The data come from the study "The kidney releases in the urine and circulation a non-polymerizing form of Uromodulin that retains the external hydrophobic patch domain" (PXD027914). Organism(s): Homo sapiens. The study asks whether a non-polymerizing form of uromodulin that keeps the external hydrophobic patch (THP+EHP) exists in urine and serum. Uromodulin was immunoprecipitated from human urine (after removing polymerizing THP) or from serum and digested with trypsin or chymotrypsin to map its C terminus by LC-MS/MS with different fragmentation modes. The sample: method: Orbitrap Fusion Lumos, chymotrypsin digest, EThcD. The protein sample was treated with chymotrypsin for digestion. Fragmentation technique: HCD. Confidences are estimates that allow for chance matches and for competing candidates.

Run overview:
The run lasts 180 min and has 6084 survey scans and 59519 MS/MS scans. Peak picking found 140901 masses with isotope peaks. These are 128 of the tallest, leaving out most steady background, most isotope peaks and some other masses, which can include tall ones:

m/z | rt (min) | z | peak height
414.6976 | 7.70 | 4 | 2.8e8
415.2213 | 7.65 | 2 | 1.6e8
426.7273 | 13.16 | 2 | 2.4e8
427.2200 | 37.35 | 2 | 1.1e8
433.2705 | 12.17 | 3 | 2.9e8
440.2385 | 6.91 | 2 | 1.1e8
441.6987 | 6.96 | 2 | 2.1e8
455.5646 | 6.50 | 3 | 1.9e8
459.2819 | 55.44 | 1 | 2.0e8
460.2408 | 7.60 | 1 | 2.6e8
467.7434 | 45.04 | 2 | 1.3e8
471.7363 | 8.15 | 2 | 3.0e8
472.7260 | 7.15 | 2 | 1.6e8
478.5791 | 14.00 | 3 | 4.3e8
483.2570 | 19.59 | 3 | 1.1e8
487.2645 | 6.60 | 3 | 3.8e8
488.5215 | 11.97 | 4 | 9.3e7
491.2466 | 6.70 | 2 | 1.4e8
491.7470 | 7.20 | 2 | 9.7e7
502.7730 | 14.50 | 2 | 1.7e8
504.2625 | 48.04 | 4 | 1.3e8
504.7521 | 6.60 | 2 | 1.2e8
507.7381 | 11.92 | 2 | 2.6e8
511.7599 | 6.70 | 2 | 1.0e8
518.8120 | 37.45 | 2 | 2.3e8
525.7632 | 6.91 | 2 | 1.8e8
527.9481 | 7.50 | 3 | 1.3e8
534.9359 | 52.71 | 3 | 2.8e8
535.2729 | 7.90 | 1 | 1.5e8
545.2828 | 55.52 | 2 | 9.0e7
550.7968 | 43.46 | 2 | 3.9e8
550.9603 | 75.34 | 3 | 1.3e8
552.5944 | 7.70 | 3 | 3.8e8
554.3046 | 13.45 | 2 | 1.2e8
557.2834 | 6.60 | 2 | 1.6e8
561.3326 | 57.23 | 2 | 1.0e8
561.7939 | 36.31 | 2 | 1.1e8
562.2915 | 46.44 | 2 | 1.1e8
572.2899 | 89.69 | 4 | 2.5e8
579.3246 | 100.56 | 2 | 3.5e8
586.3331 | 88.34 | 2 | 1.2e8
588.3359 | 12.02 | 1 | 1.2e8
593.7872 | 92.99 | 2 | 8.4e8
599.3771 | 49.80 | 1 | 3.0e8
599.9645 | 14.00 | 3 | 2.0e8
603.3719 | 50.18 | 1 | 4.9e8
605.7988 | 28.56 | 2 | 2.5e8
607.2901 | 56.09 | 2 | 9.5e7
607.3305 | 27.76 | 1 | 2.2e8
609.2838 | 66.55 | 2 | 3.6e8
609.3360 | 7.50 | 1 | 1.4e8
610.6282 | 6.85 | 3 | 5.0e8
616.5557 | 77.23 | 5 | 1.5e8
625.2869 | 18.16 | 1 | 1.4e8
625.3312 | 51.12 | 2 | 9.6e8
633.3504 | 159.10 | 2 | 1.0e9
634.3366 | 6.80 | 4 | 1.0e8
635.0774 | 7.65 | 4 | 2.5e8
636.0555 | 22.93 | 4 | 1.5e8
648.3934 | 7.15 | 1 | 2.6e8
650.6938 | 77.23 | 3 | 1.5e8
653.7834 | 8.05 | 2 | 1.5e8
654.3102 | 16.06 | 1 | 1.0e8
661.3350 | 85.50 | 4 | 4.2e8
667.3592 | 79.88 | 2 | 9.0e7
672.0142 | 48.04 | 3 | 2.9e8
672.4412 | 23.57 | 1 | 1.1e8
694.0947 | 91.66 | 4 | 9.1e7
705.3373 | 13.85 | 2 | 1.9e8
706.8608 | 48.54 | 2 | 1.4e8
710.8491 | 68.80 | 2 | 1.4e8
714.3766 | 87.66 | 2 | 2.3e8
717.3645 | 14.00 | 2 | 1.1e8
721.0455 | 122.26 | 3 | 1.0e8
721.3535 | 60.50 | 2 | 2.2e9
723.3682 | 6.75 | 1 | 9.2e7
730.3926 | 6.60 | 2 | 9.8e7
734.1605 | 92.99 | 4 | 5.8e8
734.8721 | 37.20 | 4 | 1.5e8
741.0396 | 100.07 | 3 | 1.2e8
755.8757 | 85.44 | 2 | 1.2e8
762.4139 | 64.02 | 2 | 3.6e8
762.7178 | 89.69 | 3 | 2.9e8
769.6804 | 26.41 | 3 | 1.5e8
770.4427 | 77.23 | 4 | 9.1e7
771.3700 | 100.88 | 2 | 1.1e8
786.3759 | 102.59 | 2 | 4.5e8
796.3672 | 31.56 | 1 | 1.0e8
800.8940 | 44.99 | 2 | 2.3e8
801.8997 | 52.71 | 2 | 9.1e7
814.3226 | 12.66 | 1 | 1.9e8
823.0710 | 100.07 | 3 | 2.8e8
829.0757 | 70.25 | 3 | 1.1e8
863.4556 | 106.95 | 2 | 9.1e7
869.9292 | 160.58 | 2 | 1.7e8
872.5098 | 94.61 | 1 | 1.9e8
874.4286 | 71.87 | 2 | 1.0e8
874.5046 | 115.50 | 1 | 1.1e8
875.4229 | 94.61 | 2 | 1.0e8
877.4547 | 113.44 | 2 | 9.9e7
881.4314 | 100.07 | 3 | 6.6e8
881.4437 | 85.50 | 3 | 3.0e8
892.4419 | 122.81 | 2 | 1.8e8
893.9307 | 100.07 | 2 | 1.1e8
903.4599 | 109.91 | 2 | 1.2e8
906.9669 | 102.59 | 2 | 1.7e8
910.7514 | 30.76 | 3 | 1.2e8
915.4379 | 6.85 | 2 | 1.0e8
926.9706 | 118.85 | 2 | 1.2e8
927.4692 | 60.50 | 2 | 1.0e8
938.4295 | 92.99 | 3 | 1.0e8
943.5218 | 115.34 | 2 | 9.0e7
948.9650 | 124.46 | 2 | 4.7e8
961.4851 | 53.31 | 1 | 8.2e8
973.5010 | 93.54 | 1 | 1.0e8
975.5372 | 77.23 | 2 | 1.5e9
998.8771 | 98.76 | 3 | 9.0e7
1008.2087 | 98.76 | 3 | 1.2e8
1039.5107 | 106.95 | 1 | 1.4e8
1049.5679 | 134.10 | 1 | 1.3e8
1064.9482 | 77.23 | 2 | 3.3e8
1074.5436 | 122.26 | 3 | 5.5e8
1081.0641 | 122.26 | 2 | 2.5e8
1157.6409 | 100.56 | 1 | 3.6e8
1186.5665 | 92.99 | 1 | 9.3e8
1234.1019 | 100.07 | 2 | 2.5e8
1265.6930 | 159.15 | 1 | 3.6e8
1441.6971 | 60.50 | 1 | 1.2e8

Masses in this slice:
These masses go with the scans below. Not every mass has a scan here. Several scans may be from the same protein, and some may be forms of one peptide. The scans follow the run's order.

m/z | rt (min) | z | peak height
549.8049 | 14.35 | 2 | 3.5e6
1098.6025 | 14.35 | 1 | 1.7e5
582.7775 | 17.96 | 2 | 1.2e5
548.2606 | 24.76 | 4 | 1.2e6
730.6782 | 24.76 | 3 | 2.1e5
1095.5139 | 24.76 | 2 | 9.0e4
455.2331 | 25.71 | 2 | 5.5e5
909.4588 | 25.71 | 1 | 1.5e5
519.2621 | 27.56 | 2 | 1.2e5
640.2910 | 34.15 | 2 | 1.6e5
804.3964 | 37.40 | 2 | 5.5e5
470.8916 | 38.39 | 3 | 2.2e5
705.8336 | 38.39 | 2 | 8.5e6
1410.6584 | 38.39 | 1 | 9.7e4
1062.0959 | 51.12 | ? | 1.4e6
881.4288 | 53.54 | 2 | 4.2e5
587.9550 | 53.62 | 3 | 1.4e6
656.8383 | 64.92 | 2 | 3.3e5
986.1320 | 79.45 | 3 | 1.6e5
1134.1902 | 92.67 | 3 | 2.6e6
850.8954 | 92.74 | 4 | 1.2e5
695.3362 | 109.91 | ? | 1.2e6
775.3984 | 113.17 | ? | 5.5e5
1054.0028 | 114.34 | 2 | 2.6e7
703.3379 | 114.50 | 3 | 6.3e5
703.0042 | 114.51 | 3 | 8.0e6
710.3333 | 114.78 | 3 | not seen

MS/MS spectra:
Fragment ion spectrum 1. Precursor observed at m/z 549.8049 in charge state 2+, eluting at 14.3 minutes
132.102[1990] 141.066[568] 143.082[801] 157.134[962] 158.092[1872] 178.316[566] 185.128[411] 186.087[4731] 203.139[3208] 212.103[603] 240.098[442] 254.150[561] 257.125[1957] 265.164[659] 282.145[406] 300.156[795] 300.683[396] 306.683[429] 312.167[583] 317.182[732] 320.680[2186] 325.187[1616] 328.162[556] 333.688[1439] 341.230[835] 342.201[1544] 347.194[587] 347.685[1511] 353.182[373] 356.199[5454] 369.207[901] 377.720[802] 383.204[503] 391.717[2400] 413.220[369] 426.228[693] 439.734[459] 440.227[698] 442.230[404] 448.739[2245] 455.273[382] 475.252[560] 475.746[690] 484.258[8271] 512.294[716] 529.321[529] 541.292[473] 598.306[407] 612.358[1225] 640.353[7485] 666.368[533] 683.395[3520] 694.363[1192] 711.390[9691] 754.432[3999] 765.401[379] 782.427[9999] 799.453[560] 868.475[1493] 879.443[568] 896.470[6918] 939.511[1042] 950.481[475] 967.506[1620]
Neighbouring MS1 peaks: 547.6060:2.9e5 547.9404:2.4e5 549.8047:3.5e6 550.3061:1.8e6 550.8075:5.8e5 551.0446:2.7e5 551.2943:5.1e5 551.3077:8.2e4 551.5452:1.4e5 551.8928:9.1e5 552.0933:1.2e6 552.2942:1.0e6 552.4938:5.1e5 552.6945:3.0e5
First choice: ALRGGGQAANAL
Estimated probability: 0.99
Explained peaks: 132.102 y1, 143.082 internal AA, 157.134 a2, 158.092 internal GQ-CO, 185.128 b2, 186.087 internal GQ, 203.139 y2, 257.125 internal GQA, 300.156 y3-NH3, 312.167 b7-NH3^2, 317.182 y3, 320.680 b7^2, 328.162 internal GQAA, 341.230 b3, 347.194 b8-H2O^2, 347.685 b8-NH3^2, 356.199 b8^2, 383.204 b9-NH3^2, 391.717 b9^2, 439.734 b10-H2O^2, 440.227 b10-NH3^2, 442.230 y5-NH3, 448.739 b10^2, 455.273 b5, 475.252 b11-H2O^2, 475.746 b11-NH3^2, 484.258 b11^2, 512.294 b6, 541.292 precursor-NH3^2, 612.358 a7, 640.353 b7, 683.395 a8, 694.363 b8-NH3, 711.390 b8, 754.432 a9, 765.401 b9-NH3, 782.427 b9, 868.475 a10, 879.443 b10-NH3, 896.470 b10, 939.511 a11, 950.481 b11-NH3, 967.506 b11

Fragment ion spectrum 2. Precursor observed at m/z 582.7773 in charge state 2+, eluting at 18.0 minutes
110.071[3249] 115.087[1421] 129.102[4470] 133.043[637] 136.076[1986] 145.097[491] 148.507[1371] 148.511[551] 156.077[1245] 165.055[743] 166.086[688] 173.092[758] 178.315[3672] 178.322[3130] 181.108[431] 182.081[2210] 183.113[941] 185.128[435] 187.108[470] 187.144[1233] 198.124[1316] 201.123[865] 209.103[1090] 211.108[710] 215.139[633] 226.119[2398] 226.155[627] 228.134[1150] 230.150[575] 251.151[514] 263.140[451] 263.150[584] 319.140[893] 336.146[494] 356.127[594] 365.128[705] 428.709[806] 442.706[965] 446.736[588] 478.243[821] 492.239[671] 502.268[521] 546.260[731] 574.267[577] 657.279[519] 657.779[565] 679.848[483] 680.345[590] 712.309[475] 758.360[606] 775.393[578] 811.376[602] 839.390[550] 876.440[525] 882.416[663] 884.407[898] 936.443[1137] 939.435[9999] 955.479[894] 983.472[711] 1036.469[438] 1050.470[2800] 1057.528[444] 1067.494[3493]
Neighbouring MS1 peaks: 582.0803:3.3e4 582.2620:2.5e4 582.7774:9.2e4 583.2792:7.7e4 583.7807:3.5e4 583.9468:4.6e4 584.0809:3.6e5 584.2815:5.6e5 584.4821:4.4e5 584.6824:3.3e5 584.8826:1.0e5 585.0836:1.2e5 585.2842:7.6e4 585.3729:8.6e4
First choice: PQGAVRDC[Carbamidomethyl]VY
Estimated probability: 0.99
Explained peaks: 133.043 Imm-C(cam), 136.076 Imm-Y, 182.081 y1, 198.124 a2, 226.119 b2, 228.134 internal GAV, 263.140 y2-H2O, 442.706 b8^2, 492.239 b9^2, 574.267 precursor-NH3^2, 712.309 y5, 811.376 y6, 882.416 y7, 884.407 b8, 939.435 y8, 955.479 a9, 983.472 b9, 1050.470 y9-NH3, 1067.494 y9

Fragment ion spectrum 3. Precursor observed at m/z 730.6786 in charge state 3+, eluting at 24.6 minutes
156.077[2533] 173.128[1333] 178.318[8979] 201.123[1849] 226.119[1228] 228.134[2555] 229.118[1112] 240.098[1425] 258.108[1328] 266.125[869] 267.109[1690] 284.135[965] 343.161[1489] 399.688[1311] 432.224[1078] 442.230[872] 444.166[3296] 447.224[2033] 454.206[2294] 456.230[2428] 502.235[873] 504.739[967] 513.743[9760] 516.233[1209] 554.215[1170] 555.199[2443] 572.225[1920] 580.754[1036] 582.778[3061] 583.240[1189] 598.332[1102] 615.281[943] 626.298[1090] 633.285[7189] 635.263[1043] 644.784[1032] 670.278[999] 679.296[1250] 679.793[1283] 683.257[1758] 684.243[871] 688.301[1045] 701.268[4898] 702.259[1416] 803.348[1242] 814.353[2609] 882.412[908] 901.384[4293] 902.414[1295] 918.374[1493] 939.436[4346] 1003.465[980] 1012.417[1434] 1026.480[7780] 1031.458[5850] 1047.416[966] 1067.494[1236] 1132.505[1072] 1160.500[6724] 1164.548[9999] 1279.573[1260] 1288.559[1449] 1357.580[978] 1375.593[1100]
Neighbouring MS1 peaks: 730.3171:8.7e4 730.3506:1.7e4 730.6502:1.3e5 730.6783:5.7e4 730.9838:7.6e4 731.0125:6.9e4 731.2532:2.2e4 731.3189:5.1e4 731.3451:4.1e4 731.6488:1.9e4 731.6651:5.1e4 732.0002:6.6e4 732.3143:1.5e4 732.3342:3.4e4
Compared with scan 2, this peptide measures about 1025.47 Da heavier. Shared peaks include scan 2's y7, y8 and y9.
First choice: REC[Carbamidomethyl]HSKLDPQGAVRDC[Carbamidomethyl]VY
Estimated probability: 0.90
Explained peaks: 228.134 internal GAV, 399.688 b6^2, 447.224 b7-H2O^2, 456.230 b7^2, 504.739 b8-H2O^2, 513.743 b8^2, 582.778 y10^2, 583.240 b4, 626.298 b10^2, 670.278 b5, 882.412 y7, 939.436 y8, 1026.480 b8, 1067.494 y9, 1164.548 y10, 1279.573 y11

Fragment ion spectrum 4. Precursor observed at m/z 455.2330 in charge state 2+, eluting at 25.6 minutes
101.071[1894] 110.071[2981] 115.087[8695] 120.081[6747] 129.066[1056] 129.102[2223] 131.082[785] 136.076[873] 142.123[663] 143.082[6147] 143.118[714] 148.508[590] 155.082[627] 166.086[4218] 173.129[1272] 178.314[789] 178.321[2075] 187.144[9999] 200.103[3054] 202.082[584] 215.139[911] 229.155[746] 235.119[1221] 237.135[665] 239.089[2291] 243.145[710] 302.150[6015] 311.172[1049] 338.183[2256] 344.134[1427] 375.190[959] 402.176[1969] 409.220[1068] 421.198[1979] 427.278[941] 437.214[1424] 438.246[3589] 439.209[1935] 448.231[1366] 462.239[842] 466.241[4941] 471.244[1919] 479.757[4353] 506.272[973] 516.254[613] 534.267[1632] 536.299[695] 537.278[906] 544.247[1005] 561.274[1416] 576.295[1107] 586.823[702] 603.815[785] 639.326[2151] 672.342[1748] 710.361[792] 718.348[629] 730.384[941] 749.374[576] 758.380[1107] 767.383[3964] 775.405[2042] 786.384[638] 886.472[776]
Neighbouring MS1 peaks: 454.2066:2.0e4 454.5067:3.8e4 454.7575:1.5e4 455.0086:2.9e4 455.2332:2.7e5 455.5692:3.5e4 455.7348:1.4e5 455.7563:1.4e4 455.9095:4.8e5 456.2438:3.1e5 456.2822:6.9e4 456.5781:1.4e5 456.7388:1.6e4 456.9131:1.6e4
First choice: AAGATVHPW
Estimated probability: 0.99
Explained peaks: 110.071 Imm-H, 115.087 a2, 143.082 b2, 200.103 b3, 302.150 y2, 338.183 internal TVH, 375.190 y7-H2O^2, 409.220 internal ATVH, 421.198 y3-H2O, 439.209 y3, 639.326 y5, 710.361 y6, 749.374 y7-H2O, 767.383 y7

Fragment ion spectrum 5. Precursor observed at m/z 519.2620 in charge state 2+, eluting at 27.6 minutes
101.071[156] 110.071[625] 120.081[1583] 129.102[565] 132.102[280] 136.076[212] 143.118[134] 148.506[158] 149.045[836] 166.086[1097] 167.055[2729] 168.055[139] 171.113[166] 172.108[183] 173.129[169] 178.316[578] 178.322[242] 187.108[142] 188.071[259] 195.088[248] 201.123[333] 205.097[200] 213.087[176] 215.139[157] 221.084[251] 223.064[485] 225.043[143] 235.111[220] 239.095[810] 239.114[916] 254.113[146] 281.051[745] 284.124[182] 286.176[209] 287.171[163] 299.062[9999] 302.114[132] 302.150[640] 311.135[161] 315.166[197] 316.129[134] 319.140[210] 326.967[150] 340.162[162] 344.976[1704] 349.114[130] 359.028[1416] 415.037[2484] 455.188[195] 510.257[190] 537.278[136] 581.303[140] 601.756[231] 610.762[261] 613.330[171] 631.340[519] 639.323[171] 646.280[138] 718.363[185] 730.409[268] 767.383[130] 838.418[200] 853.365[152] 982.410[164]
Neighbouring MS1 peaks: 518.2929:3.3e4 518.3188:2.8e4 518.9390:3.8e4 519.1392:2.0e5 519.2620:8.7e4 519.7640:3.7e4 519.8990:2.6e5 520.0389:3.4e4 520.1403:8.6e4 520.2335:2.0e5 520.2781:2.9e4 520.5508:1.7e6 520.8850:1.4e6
Compared with scan 4, the neutral mass is about 128.06 Da heavier. The peaks in common include that scan's y2, y5 and y7. Shifted by that mass: that scan's y6 to 838.418 (y8 here).
First choice: QAAGATVHPW
Estimated probability: 0.90
Explained peaks: 101.071 a1, 110.071 Imm-H, 172.108 a2, 205.097 y1, 254.113 b3-NH3, 302.150 y2, 311.135 b4-NH3, 510.257 precursor-H2O^2, 581.303 b7-H2O, 639.323 y5, 718.363 b8-H2O, 767.383 y7, 838.418 y8

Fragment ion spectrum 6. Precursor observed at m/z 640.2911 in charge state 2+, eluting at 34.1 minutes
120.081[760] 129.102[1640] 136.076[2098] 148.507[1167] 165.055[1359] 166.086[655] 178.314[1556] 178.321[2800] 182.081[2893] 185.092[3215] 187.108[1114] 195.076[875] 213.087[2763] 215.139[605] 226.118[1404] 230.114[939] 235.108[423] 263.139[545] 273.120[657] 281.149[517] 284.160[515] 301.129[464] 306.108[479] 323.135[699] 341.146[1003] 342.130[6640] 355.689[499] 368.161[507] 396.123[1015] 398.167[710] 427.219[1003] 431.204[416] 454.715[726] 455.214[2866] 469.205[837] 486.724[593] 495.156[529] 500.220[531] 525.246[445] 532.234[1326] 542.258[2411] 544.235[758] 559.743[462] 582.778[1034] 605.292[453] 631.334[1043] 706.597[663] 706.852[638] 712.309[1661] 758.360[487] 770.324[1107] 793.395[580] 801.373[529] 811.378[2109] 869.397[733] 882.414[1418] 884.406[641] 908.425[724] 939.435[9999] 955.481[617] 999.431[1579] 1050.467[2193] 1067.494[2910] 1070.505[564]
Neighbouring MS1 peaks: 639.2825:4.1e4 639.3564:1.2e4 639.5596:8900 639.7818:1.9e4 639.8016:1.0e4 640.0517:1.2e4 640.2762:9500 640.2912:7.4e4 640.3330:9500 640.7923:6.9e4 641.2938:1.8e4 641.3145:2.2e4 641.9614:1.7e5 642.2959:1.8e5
Against scan 2, this peptide measures about 115.03 Da heavier. Shared peaks include scan 2's y1, y5, y6, y7, y8 and y9. Moved by the same mass, divided by the ion's charge: that scan's b2 to 341.146 (b3 here), b8 to 999.431 (b9 here), b8^2 to 500.220 (b9^2 here).
First choice: DPQGAVRDC[Carbamidomethyl]VY
Estimated probability: 0.99
Explained peaks: 136.076 Imm-Y, 182.081 y1, 185.092 a2, 195.076 b2-H2O, 213.087 b2, 226.118 internal PQ, 263.139 y2-H2O, 281.149 y2, 323.135 b3-H2O, 341.146 b3, 398.167 b4, 469.205 b5, 500.220 b9^2, 525.246 y9-H2O^2, 582.778 y10^2, 712.309 y5, 811.378 y6, 882.414 y7, 939.435 y8, 999.431 b9, 1050.467 y9-NH3, 1067.494 y9

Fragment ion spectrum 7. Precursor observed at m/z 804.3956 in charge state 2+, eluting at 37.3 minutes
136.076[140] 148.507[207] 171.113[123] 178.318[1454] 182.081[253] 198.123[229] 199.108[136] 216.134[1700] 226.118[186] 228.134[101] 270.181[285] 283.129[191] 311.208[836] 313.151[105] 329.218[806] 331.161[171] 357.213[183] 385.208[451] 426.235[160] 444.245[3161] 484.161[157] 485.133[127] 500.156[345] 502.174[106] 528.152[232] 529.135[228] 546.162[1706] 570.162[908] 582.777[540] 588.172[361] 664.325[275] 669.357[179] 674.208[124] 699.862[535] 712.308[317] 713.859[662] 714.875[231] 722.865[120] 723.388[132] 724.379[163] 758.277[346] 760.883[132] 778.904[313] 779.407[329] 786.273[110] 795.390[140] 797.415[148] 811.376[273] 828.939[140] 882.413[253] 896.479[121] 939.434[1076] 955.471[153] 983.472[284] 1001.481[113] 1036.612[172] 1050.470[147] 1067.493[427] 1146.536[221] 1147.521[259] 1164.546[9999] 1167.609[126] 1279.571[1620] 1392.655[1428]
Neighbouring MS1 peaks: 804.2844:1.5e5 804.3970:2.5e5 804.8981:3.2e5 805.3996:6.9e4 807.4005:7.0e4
Relative to scan 6, the neutral mass is about 328.21 Da heavier. Recurring here: scan 6's y1, y5, y6, y7, y8, y9 and y10^2. Moved by the same mass, divided by the ion's charge: that scan's b3 to 669.357 (b6 here), b5 to 797.415 (b8 here), b9^2 to 664.325 (b12^2 here).
First choice: SKLDPQGAVRDC[Carbamidomethyl]VY
Estimated probability: 0.99
Explained peaks: 136.076 Imm-Y, 171.113 internal AV, 182.081 y1, 198.123 b2-H2O, 199.108 b2-NH3, 216.134 b2, 226.118 internal PQ, 228.134 internal GAV, 311.208 b3-H2O, 329.218 b3, 357.213 internal KLD, 426.235 b4-H2O, 444.245 b4, 582.777 y10^2, 664.325 b12^2, 669.357 b6, 712.308 y5, 713.859 b13^2, 760.883 y13^2, 779.407 b8-H2O, 795.390 precursor-H2O^2, 797.415 b8, 811.376 y6, 882.413 y7, 896.479 b9, 939.434 y8, 1050.470 y9-NH3, 1067.493 y9, 1146.536 y10-H2O, 1147.521 y10-NH3, 1164.546 y10, 1167.609 b11, 1279.571 y11, 1392.655 y12

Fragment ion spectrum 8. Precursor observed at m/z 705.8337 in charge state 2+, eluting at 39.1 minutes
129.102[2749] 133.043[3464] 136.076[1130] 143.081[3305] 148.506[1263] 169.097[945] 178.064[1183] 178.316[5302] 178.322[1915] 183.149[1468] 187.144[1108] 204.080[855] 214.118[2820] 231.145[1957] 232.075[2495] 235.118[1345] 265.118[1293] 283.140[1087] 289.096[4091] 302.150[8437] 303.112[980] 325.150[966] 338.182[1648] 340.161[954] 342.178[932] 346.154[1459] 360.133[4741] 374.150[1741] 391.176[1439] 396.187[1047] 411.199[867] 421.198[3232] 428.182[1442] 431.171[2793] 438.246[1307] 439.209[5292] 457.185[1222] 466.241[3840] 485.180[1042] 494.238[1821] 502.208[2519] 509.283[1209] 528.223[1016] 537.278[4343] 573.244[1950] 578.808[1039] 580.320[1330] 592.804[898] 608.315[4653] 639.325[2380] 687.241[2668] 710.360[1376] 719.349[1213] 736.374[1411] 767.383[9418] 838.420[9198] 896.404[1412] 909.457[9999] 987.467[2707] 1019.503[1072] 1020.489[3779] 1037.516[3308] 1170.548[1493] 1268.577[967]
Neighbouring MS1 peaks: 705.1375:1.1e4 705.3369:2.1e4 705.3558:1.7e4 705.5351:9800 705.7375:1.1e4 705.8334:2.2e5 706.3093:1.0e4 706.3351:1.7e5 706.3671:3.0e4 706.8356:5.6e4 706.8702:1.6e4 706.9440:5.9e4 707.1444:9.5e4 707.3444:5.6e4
Relative to scan 5, this peptide measures about 373.14 Da heavier. Recurring here: scan 5's y2, y5, y7 and y8.
First choice: AAAC[Carbamidomethyl]QAAGATVHPW
Estimated probability: 0.99
Explained peaks: 133.043 Imm-C(cam), 143.081 b2, 204.080 internal AC[Carbamidomethyl]-CO, 214.118 b3, 232.075 internal AC[Carbamidomethyl], 235.118 internal HP, 289.096 internal C[Carbamidomethyl]Q, 302.150 y2, 303.112 internal AAC[Carbamidomethyl], 338.182 internal TVH, 346.154 a4, 360.133 internal AC[Carbamidomethyl]Q, 374.150 b4, 421.198 y3-H2O, 431.171 internal AAC[Carbamidomethyl]Q, 439.209 y3, 485.180 b5-NH3, 502.208 b5, 573.244 b6, 639.325 y5, 710.360 y6, 767.383 y7, 838.420 y8, 909.457 y9, 1019.503 y10-H2O, 1020.489 y10-NH3, 1037.516 y10, 1268.577 y12

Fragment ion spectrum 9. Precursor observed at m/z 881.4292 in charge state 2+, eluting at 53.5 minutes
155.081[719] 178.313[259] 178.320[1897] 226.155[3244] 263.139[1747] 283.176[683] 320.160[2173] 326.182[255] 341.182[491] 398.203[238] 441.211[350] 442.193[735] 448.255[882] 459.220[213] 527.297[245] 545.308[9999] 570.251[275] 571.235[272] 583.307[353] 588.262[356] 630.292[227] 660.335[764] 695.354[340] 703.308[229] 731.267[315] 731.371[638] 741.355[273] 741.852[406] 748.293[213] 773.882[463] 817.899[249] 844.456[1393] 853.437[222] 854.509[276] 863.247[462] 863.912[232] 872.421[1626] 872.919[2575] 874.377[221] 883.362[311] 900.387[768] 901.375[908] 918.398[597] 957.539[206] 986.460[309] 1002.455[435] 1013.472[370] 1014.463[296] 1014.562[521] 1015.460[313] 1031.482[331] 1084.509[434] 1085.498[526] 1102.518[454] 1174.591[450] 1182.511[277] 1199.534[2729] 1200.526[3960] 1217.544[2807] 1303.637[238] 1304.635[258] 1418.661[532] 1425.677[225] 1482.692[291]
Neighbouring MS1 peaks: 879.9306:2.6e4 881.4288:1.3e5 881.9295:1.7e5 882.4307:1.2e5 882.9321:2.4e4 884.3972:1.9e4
First choice: QSKN[Deamidated]EC[Carbamidomethyl]GILADPKGPF
Estimated probability: 0.99
Explained peaks: 155.081 internal GP, 226.155 internal PK, 263.139 y2, 283.176 internal PKG, 320.160 y3, 326.182 b3-H2O, 341.182 internal DPK, 398.203 internal DPKG, 441.211 b4-H2O, 442.193 b4-NH3, 448.255 y4, 459.220 b4, 545.308 y5, 570.251 b5-H2O, 571.235 b5-NH3, 588.262 b5, 660.335 y6, 731.267 b6-NH3, 731.371 y7, 741.355 b14-H2O^2, 741.852 b14-NH3^2, 748.293 b6, 773.882 y14^2, 844.456 y8, 872.421 precursor-H2O^2, 872.919 precursor-NH3^2, 900.387 b8-H2O, 901.375 b8-NH3, 918.398 b8, 957.539 y9, 1013.472 b9-H2O, 1014.463 b9-NH3, 1014.562 y10, 1015.460 b9-NH3 M+1, 1031.482 b9, 1084.509 b10-H2O, 1085.498 b10-NH3, 1102.518 b10, 1174.591 y11, 1199.534 b11-H2O, 1200.526 b11-NH3, 1217.544 b11, 1303.637 y12, 1304.635 y12 M+1, 1418.661 y13, 1425.677 b13-NH3, 1482.692 b14-NH3

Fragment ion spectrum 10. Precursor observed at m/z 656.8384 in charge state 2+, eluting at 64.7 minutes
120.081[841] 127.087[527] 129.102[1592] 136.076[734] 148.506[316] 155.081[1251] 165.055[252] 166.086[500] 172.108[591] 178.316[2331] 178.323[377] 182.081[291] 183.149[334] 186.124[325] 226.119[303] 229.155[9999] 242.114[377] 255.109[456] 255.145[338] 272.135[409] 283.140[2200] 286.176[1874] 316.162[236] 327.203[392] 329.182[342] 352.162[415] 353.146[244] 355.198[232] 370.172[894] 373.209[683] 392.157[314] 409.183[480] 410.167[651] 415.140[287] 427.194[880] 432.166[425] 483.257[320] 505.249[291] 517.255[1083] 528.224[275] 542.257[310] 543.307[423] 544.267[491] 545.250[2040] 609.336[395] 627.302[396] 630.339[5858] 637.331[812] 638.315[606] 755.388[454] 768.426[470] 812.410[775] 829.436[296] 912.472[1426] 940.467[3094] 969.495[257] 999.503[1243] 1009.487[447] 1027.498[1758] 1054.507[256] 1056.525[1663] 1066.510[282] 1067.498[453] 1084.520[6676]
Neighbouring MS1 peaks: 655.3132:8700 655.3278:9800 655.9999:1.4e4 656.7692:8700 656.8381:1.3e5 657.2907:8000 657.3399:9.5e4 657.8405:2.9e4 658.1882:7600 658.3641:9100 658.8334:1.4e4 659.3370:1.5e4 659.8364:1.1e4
First choice: DRC[Carbamidomethyl]LLPGQSGPL
Estimated probability: 0.99
Explained peaks: 127.087 internal PG-CO, 155.081 internal PG, 229.155 y2, 242.114 internal SGP, 255.109 b2-NH3, 272.135 b2, 283.140 internal PGQ, 286.176 y3, 355.198 y4-H2O, 370.172 internal PGQS, 373.209 y4, 415.140 b3-NH3, 427.194 internal PGQSG, 432.166 b3, 483.257 y5-H2O, 505.249 b9-H2O^2, 517.255 a4, 528.224 b4-NH3, 543.307 internal RC[Carbamidomethyl]LL, 545.250 b4, 637.331 y7-H2O, 638.315 y7-NH3, 755.388 b6, 768.426 y8, 812.410 b7, 912.472 a8, 940.467 b8, 999.503 a9, 1009.487 b9-H2O, 1027.498 b9, 1056.525 a10, 1066.510 b10-H2O, 1067.498 b10-NH3, 1084.520 b10

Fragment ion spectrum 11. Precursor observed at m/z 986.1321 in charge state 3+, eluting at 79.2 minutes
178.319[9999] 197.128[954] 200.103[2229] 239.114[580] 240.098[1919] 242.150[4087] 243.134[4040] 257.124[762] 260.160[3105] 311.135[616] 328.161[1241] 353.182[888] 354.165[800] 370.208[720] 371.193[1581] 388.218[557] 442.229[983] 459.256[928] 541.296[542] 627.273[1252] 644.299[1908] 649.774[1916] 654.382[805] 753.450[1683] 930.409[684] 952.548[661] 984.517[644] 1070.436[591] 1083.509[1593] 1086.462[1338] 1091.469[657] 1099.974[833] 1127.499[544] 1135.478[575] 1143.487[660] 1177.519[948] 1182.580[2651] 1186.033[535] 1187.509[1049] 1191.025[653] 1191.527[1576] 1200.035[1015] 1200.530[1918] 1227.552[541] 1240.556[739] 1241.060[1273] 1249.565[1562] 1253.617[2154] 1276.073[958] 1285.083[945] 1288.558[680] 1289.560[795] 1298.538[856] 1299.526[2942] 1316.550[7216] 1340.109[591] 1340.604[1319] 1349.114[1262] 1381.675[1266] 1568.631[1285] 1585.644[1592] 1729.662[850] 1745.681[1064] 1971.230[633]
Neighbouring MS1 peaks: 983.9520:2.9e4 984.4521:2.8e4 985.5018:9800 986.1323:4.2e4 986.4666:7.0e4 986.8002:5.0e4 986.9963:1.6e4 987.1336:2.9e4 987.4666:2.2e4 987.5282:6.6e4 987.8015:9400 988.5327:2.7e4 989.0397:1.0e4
First choice: QEETRPGC[Carbamidomethyl]GATEPGDC[Carbamidomethyl]PKLDSLVAQQL
Estimated probability: 0.90
Explained peaks: 200.103 internal AQ, 240.098 b2-H2O, 242.150 y2-H2O, 243.134 y2-NH3, 257.124 internal QQ, 260.160 y2, 328.161 internal AQQ, 370.208 y3-H2O, 371.193 y3-NH3, 388.218 y3, 442.229 y4-NH3, 459.256 y4, 541.296 y5-NH3, 627.273 b5-NH3, 644.299 b5, 649.774 b12-H2O^2, 654.382 y6-NH3, 1086.462 b10, 1091.469 b20-NH3^2, 1099.974 b20^2, 1143.487 b21^2, 1187.509 b11, 1191.025 b22-H2O^2, 1191.527 b22-NH3^2, 1200.035 b22^2, 1200.530 b22^2 M+1, 1240.556 b23-H2O^2, 1241.060 b23-NH3^2, 1249.565 b23^2, 1276.073 b24-H2O^2, 1285.083 b24^2, 1288.558 a12, 1289.560 a12 M+1, 1298.538 b12-H2O, 1299.526 b12-NH3, 1316.550 b12, 1340.109 b25-H2O^2, 1340.604 b25-NH3^2, 1349.114 b25^2, 1568.631 b15-NH3, 1585.644 b15, 1745.681 b16

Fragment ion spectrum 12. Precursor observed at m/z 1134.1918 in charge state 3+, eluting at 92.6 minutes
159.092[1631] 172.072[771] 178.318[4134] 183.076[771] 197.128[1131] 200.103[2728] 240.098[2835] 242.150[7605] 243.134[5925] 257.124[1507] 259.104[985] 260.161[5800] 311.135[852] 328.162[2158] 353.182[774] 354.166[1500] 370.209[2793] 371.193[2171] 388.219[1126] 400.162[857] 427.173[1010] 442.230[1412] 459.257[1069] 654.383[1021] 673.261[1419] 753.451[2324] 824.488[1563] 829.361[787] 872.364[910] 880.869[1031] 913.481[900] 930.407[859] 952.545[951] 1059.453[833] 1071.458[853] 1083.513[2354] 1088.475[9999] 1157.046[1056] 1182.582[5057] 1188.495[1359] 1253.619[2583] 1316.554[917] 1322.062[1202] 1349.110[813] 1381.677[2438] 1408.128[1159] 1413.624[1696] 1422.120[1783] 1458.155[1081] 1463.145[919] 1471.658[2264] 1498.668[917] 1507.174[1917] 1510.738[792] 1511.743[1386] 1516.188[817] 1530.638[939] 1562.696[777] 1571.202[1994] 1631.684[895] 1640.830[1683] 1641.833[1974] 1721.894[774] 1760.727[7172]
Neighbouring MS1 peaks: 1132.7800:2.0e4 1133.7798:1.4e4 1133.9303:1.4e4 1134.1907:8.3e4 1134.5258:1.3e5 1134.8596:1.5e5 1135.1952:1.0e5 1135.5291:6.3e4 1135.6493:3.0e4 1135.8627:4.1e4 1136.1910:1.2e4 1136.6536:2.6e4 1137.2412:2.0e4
Compared with scan 11, the neutral mass is about 444.18 Da heavier. Shared peaks include scan 11's y2, y3 and y4. Moved by the same mass, divided by the ion's charge: scan 11's b5 to 1088.475 (b9 here), b10 to 1530.638 (b14 here), b11 to 1631.684 (b15 here), b12 to 1760.727 (b16 here), b20^2 to 1322.062 (b24^2 here).
First choice: GNSWQEETRPGC[Carbamidomethyl]GATEPGDC[Carbamidomethyl]PKLDSLVAQQL
Estimated probability: 0.90
Explained peaks: 159.092 Imm-W, 172.072 b2, 200.103 internal AQ, 242.150 y2-H2O, 243.134 y2-NH3, 257.124 internal QQ, 259.104 b3, 260.161 y2, 328.162 internal AQQ, 370.209 y3-H2O, 371.193 y3-NH3, 388.219 y3, 427.173 b4-H2O, 442.230 y4-NH3, 459.257 y4, 654.383 y6-NH3, 880.869 b16^2, 1071.458 b9-NH3, 1088.475 b9, 1157.046 y22^2, 1322.062 b24^2, 1422.120 b26^2, 1463.145 b27-NH3^2, 1471.658 b27^2, 1498.668 b28-NH3^2, 1507.174 b28^2, 1530.638 b14, 1562.696 b29-NH3^2, 1571.202 b29^2, 1631.684 b15, 1640.830 y15, 1641.833 y15 M+1, 1760.727 b16

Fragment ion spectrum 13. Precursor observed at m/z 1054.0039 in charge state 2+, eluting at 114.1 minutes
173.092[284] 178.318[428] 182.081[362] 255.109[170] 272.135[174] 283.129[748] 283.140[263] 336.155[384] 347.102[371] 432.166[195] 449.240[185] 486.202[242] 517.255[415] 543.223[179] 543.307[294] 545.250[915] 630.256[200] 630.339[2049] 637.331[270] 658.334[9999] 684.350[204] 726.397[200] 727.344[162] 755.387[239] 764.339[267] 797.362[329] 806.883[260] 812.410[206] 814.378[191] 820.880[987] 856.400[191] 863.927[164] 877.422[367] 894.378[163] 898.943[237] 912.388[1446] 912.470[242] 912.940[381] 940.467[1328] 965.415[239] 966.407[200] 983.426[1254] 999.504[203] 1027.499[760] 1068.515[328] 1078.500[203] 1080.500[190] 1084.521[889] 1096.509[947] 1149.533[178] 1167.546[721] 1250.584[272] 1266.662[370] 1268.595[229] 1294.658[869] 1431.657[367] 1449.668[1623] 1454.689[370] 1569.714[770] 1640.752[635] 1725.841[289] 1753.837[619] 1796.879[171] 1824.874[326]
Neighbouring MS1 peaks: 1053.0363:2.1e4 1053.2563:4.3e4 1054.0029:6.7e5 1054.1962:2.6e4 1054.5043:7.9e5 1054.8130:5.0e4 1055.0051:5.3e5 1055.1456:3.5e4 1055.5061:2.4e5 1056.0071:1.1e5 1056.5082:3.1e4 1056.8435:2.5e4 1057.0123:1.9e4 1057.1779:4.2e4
Relative to scan 10, this peptide measures about 794.33 Da heavier. The peaks in common include scan 10's b2, b3, b4, b6, b7, b8, b9 and b10. Shifted by that mass: that scan's y3 to 1080.500 (y10 here), y4 to 1167.546 (y11 here).
First choice: DRC[Carbamidomethyl]LLPGQSGPLC[Carbamidomethyl]DALATY
Estimated probability: 0.99
Explained peaks: 173.092 internal AT, 182.081 y1, 255.109 b2-NH3, 272.135 b2, 283.129 y2, 283.140 internal PGQ, 336.155 y3-H2O, 347.102 internal C[Carbamidomethyl]DA, 432.166 b3, 449.240 y4-H2O, 486.202 internal PLC[Carbamidomethyl]D, 517.255 a4, 543.307 internal RC[Carbamidomethyl]LL, 545.250 b4, 630.339 a5, 658.334 b5, 755.387 b6, 812.410 b7, 820.880 b15^2, 877.422 b16^2, 912.470 a8, 912.940 b17^2, 940.467 b8, 999.504 a9, 1027.499 b9, 1080.500 y10, 1084.521 b10, 1149.533 y11-H2O, 1167.546 y11, 1266.662 a12, 1294.658 b12, 1431.657 y14-H2O, 1449.668 y14, 1454.689 b13, 1569.714 b14, 1640.752 b15, 1725.841 a16, 1753.837 b16, 1796.879 a17, 1824.874 b17

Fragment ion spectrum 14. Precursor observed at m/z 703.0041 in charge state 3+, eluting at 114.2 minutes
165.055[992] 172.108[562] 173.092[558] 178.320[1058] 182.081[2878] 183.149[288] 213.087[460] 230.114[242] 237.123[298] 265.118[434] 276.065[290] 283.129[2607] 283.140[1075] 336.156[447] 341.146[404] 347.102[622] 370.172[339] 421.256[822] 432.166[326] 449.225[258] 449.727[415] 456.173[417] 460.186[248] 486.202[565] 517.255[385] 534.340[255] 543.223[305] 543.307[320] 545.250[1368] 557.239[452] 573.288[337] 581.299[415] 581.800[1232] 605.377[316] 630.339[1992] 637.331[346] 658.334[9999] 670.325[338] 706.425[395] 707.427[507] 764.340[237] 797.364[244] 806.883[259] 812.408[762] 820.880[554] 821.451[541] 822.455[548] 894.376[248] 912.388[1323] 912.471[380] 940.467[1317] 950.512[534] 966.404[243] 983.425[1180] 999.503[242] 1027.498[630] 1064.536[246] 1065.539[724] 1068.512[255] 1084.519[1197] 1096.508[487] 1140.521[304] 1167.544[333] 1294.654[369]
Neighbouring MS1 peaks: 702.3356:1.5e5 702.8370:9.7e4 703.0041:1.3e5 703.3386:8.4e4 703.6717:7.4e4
Same neutral mass as scan 13, at another charge and at about the same time. Recurring here: scan 13's b8, b9, b10, b12, b15^2, y1, y2 and y11.
First choice: DRC[Carbamidomethyl]LLPGQSGPLC[Carbamidomethyl]DALATY
Estimated probability: 0.99
Explained peaks: 173.092 internal AT, 182.081 y1, 265.118 y2-H2O, 276.065 internal C[Carbamidomethyl]D, 283.129 y2, 283.140 internal PGQ, 336.156 y3-H2O, 347.102 internal C[Carbamidomethyl]DA, 370.172 internal PGQS, 432.166 b3, 460.186 internal LC[Carbamidomethyl]DA, 486.202 internal PLC[Carbamidomethyl]D, 517.255 a4, 543.307 internal RC[Carbamidomethyl]LL, 545.250 b4, 557.239 internal PLC[Carbamidomethyl]DA, 630.339 a5, 658.334 b5, 670.325 internal PLC[Carbamidomethyl]DAL, 812.408 b7, 820.880 b15^2, 912.471 a8, 940.467 b8, 999.503 a9, 1027.498 b9, 1084.519 b10, 1167.544 y11, 1294.654 b12

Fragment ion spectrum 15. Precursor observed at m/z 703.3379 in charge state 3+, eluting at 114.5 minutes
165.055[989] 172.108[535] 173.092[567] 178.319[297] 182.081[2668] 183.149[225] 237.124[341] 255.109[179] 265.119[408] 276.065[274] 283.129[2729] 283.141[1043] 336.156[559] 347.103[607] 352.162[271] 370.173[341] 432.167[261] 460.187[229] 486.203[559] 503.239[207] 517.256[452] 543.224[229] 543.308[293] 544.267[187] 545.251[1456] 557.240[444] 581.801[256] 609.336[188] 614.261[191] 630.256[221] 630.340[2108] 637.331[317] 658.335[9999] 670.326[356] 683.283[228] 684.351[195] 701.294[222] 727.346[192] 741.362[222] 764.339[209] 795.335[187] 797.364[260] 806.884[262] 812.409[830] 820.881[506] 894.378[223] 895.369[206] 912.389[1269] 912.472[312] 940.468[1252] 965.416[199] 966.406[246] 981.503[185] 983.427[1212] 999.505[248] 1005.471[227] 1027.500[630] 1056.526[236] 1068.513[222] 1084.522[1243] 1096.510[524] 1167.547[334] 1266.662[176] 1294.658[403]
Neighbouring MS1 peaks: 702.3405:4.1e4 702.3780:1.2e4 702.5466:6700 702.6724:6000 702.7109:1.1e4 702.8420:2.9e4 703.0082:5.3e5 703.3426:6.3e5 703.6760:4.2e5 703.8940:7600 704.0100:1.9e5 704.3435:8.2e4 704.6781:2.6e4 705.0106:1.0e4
First choice: DRC[Carbamidomethyl]LLPGQSGPLC[Carbamidomethyl]DALATY isolated at M+1
Estimated probability: 0.99
Explained peaks: 173.092 internal AT, 182.081 y1, 255.109 b2-NH3, 265.119 y2-H2O, 276.065 internal C[Carbamidomethyl]D, 283.129 y2, 283.141 internal PGQ, 336.156 y3-H2O, 347.103 internal C[Carbamidomethyl]DA, 370.173 internal PGQS, 432.167 b3, 460.187 internal LC[Carbamidomethyl]DA, 486.203 internal PLC[Carbamidomethyl]D, 517.256 a4, 543.308 internal RC[Carbamidomethyl]LL, 545.251 b4, 557.240 internal PLC[Carbamidomethyl]DA, 630.340 a5, 658.335 b5, 670.326 internal PLC[Carbamidomethyl]DAL, 795.335 y7-H2O, 812.409 b7, 820.881 b15^2, 912.472 a8, 940.468 b8, 999.505 a9, 1005.471 y9-H2O, 1027.500 b9, 1056.526 a10, 1084.522 b10, 1167.547 y11, 1266.662 a12, 1294.658 b12

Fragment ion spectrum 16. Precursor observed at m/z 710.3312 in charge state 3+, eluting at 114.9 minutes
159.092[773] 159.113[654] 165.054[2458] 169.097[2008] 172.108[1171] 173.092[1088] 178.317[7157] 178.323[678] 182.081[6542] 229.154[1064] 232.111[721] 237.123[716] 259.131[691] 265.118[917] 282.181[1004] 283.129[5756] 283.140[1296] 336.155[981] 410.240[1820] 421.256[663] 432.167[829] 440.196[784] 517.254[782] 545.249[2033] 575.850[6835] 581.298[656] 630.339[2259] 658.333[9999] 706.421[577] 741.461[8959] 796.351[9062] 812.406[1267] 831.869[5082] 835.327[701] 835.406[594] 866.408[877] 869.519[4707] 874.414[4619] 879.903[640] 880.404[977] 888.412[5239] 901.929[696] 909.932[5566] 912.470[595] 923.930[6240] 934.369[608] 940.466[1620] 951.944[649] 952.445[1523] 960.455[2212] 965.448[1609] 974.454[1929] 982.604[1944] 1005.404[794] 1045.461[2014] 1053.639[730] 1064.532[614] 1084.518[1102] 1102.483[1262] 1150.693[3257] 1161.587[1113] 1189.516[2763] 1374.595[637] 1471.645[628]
Compared with scan 13, this peptide measures about 21.98 Da heavier. Recurring here: scan 13's b3, b4, b5, b7, b8, b10, y1 and y2. Shifted by that mass, divided by the ion's charge: scan 13's b15^2 to 831.869, b16^2 to 888.412, b17^2 to 923.930, y10 to 1102.483, y11 to 1189.516.
First choice: DRC[Carbamidomethyl]LLPGQSGPLC[Carbamidomethyl]DALATY and a sodium ion in place of a proton (+21.982 Da), position not fixed by the fragments
Estimated probability: 0.90
Explained peaks: 173.092 internal AT, 182.081 y1, 265.118 y2-H2O, 283.129 y2, 283.140 internal PGQ, 336.155 y3-H2O, 432.167 b3, 517.254 a4, 545.249 b4, 630.339 a5, 658.333 b5, 796.351 b14^2, 812.406 b7, 831.869 b15^2, 835.327 y7, 879.903 b16-NH3^2, 880.404 b16-NH3^2 M+1, 888.412 b16^2, 912.470 a8, 923.930 b17^2, 940.466 b8, 965.448 b18-H2O^2, 974.454 b18^2, 1045.461 y9, 1084.518 b10, 1102.483 y10, 1189.516 y11, 1374.595 y13, 1471.645 y14

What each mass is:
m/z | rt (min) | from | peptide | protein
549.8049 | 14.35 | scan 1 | ALRGGGQAANAL | FCGBP
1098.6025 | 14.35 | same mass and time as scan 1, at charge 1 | ALRGGGQAANAL | FCGBP
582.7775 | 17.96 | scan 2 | PQGAVRDC[Carbamidomethyl]VY | FCGBP
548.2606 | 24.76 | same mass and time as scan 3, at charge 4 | REC[Carbamidomethyl]HSKLDPQGAVRDC[Carbamidomethyl]VY | FCGBP
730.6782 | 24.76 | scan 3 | REC[Carbamidomethyl]HSKLDPQGAVRDC[Carbamidomethyl]VY | FCGBP
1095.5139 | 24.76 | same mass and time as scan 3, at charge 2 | REC[Carbamidomethyl]HSKLDPQGAVRDC[Carbamidomethyl]VY | FCGBP
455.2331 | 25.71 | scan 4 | AAGATVHPW | FCGBP
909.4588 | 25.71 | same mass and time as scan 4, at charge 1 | AAGATVHPW | FCGBP
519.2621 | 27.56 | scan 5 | QAAGATVHPW | FCGBP
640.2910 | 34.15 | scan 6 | DPQGAVRDC[Carbamidomethyl]VY | FCGBP
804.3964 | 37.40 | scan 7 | SKLDPQGAVRDC[Carbamidomethyl]VY | FCGBP
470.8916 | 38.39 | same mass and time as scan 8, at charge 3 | AAAC[Carbamidomethyl]QAAGATVHPW | FCGBP
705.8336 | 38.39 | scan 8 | AAAC[Carbamidomethyl]QAAGATVHPW | FCGBP
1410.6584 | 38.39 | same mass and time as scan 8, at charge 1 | AAAC[Carbamidomethyl]QAAGATVHPW | FCGBP
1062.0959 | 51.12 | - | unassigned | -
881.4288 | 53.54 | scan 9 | QSKN[Deamidated]EC[Carbamidomethyl]GILADPKGPF | FCGBP
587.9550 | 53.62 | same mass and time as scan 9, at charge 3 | QSKN[Deamidated]EC[Carbamidomethyl]GILADPKGPF | FCGBP
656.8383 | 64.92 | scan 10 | DRC[Carbamidomethyl]LLPGQSGPL | FCGBP
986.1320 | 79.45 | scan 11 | QEETRPGC[Carbamidomethyl]GATEPGDC[Carbamidomethyl]PKLDSLVAQQL | FCGBP
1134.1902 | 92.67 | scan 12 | GNSWQEETRPGC[Carbamidomethyl]GATEPGDC[Carbamidomethyl]PKLDSLVAQQL | FCGBP
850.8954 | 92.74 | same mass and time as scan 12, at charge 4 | GNSWQEETRPGC[Carbamidomethyl]GATEPGDC[Carbamidomethyl]PKLDSLVAQQL | FCGBP
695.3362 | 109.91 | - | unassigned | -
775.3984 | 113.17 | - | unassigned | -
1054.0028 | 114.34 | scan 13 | DRC[Carbamidomethyl]LLPGQSGPLC[Carbamidomethyl]DALATY | FCGBP
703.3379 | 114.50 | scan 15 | DRC[Carbamidomethyl]LLPGQSGPLC[Carbamidomethyl]DALATY isolated at M+1 | FCGBP
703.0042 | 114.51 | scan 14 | DRC[Carbamidomethyl]LLPGQSGPLC[Carbamidomethyl]DALATY | FCGBP
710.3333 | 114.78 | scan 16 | DRC[Carbamidomethyl]LLPGQSGPLC[Carbamidomethyl]DALATY + a sodium ion in place of a proton (+21.982 Da) (site open) | FCGBP

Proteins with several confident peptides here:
- Scans 1, 2, 3, 4, 5, 6, 7, 8, 9, 10, 11, 12, 13, 14, 15 and 16: 13 peptides of IgGFc-binding protein (FCGBP, Q9Y6R7). These scans cover residues 1015-1026 and 1029-1126 of its 5405 residues.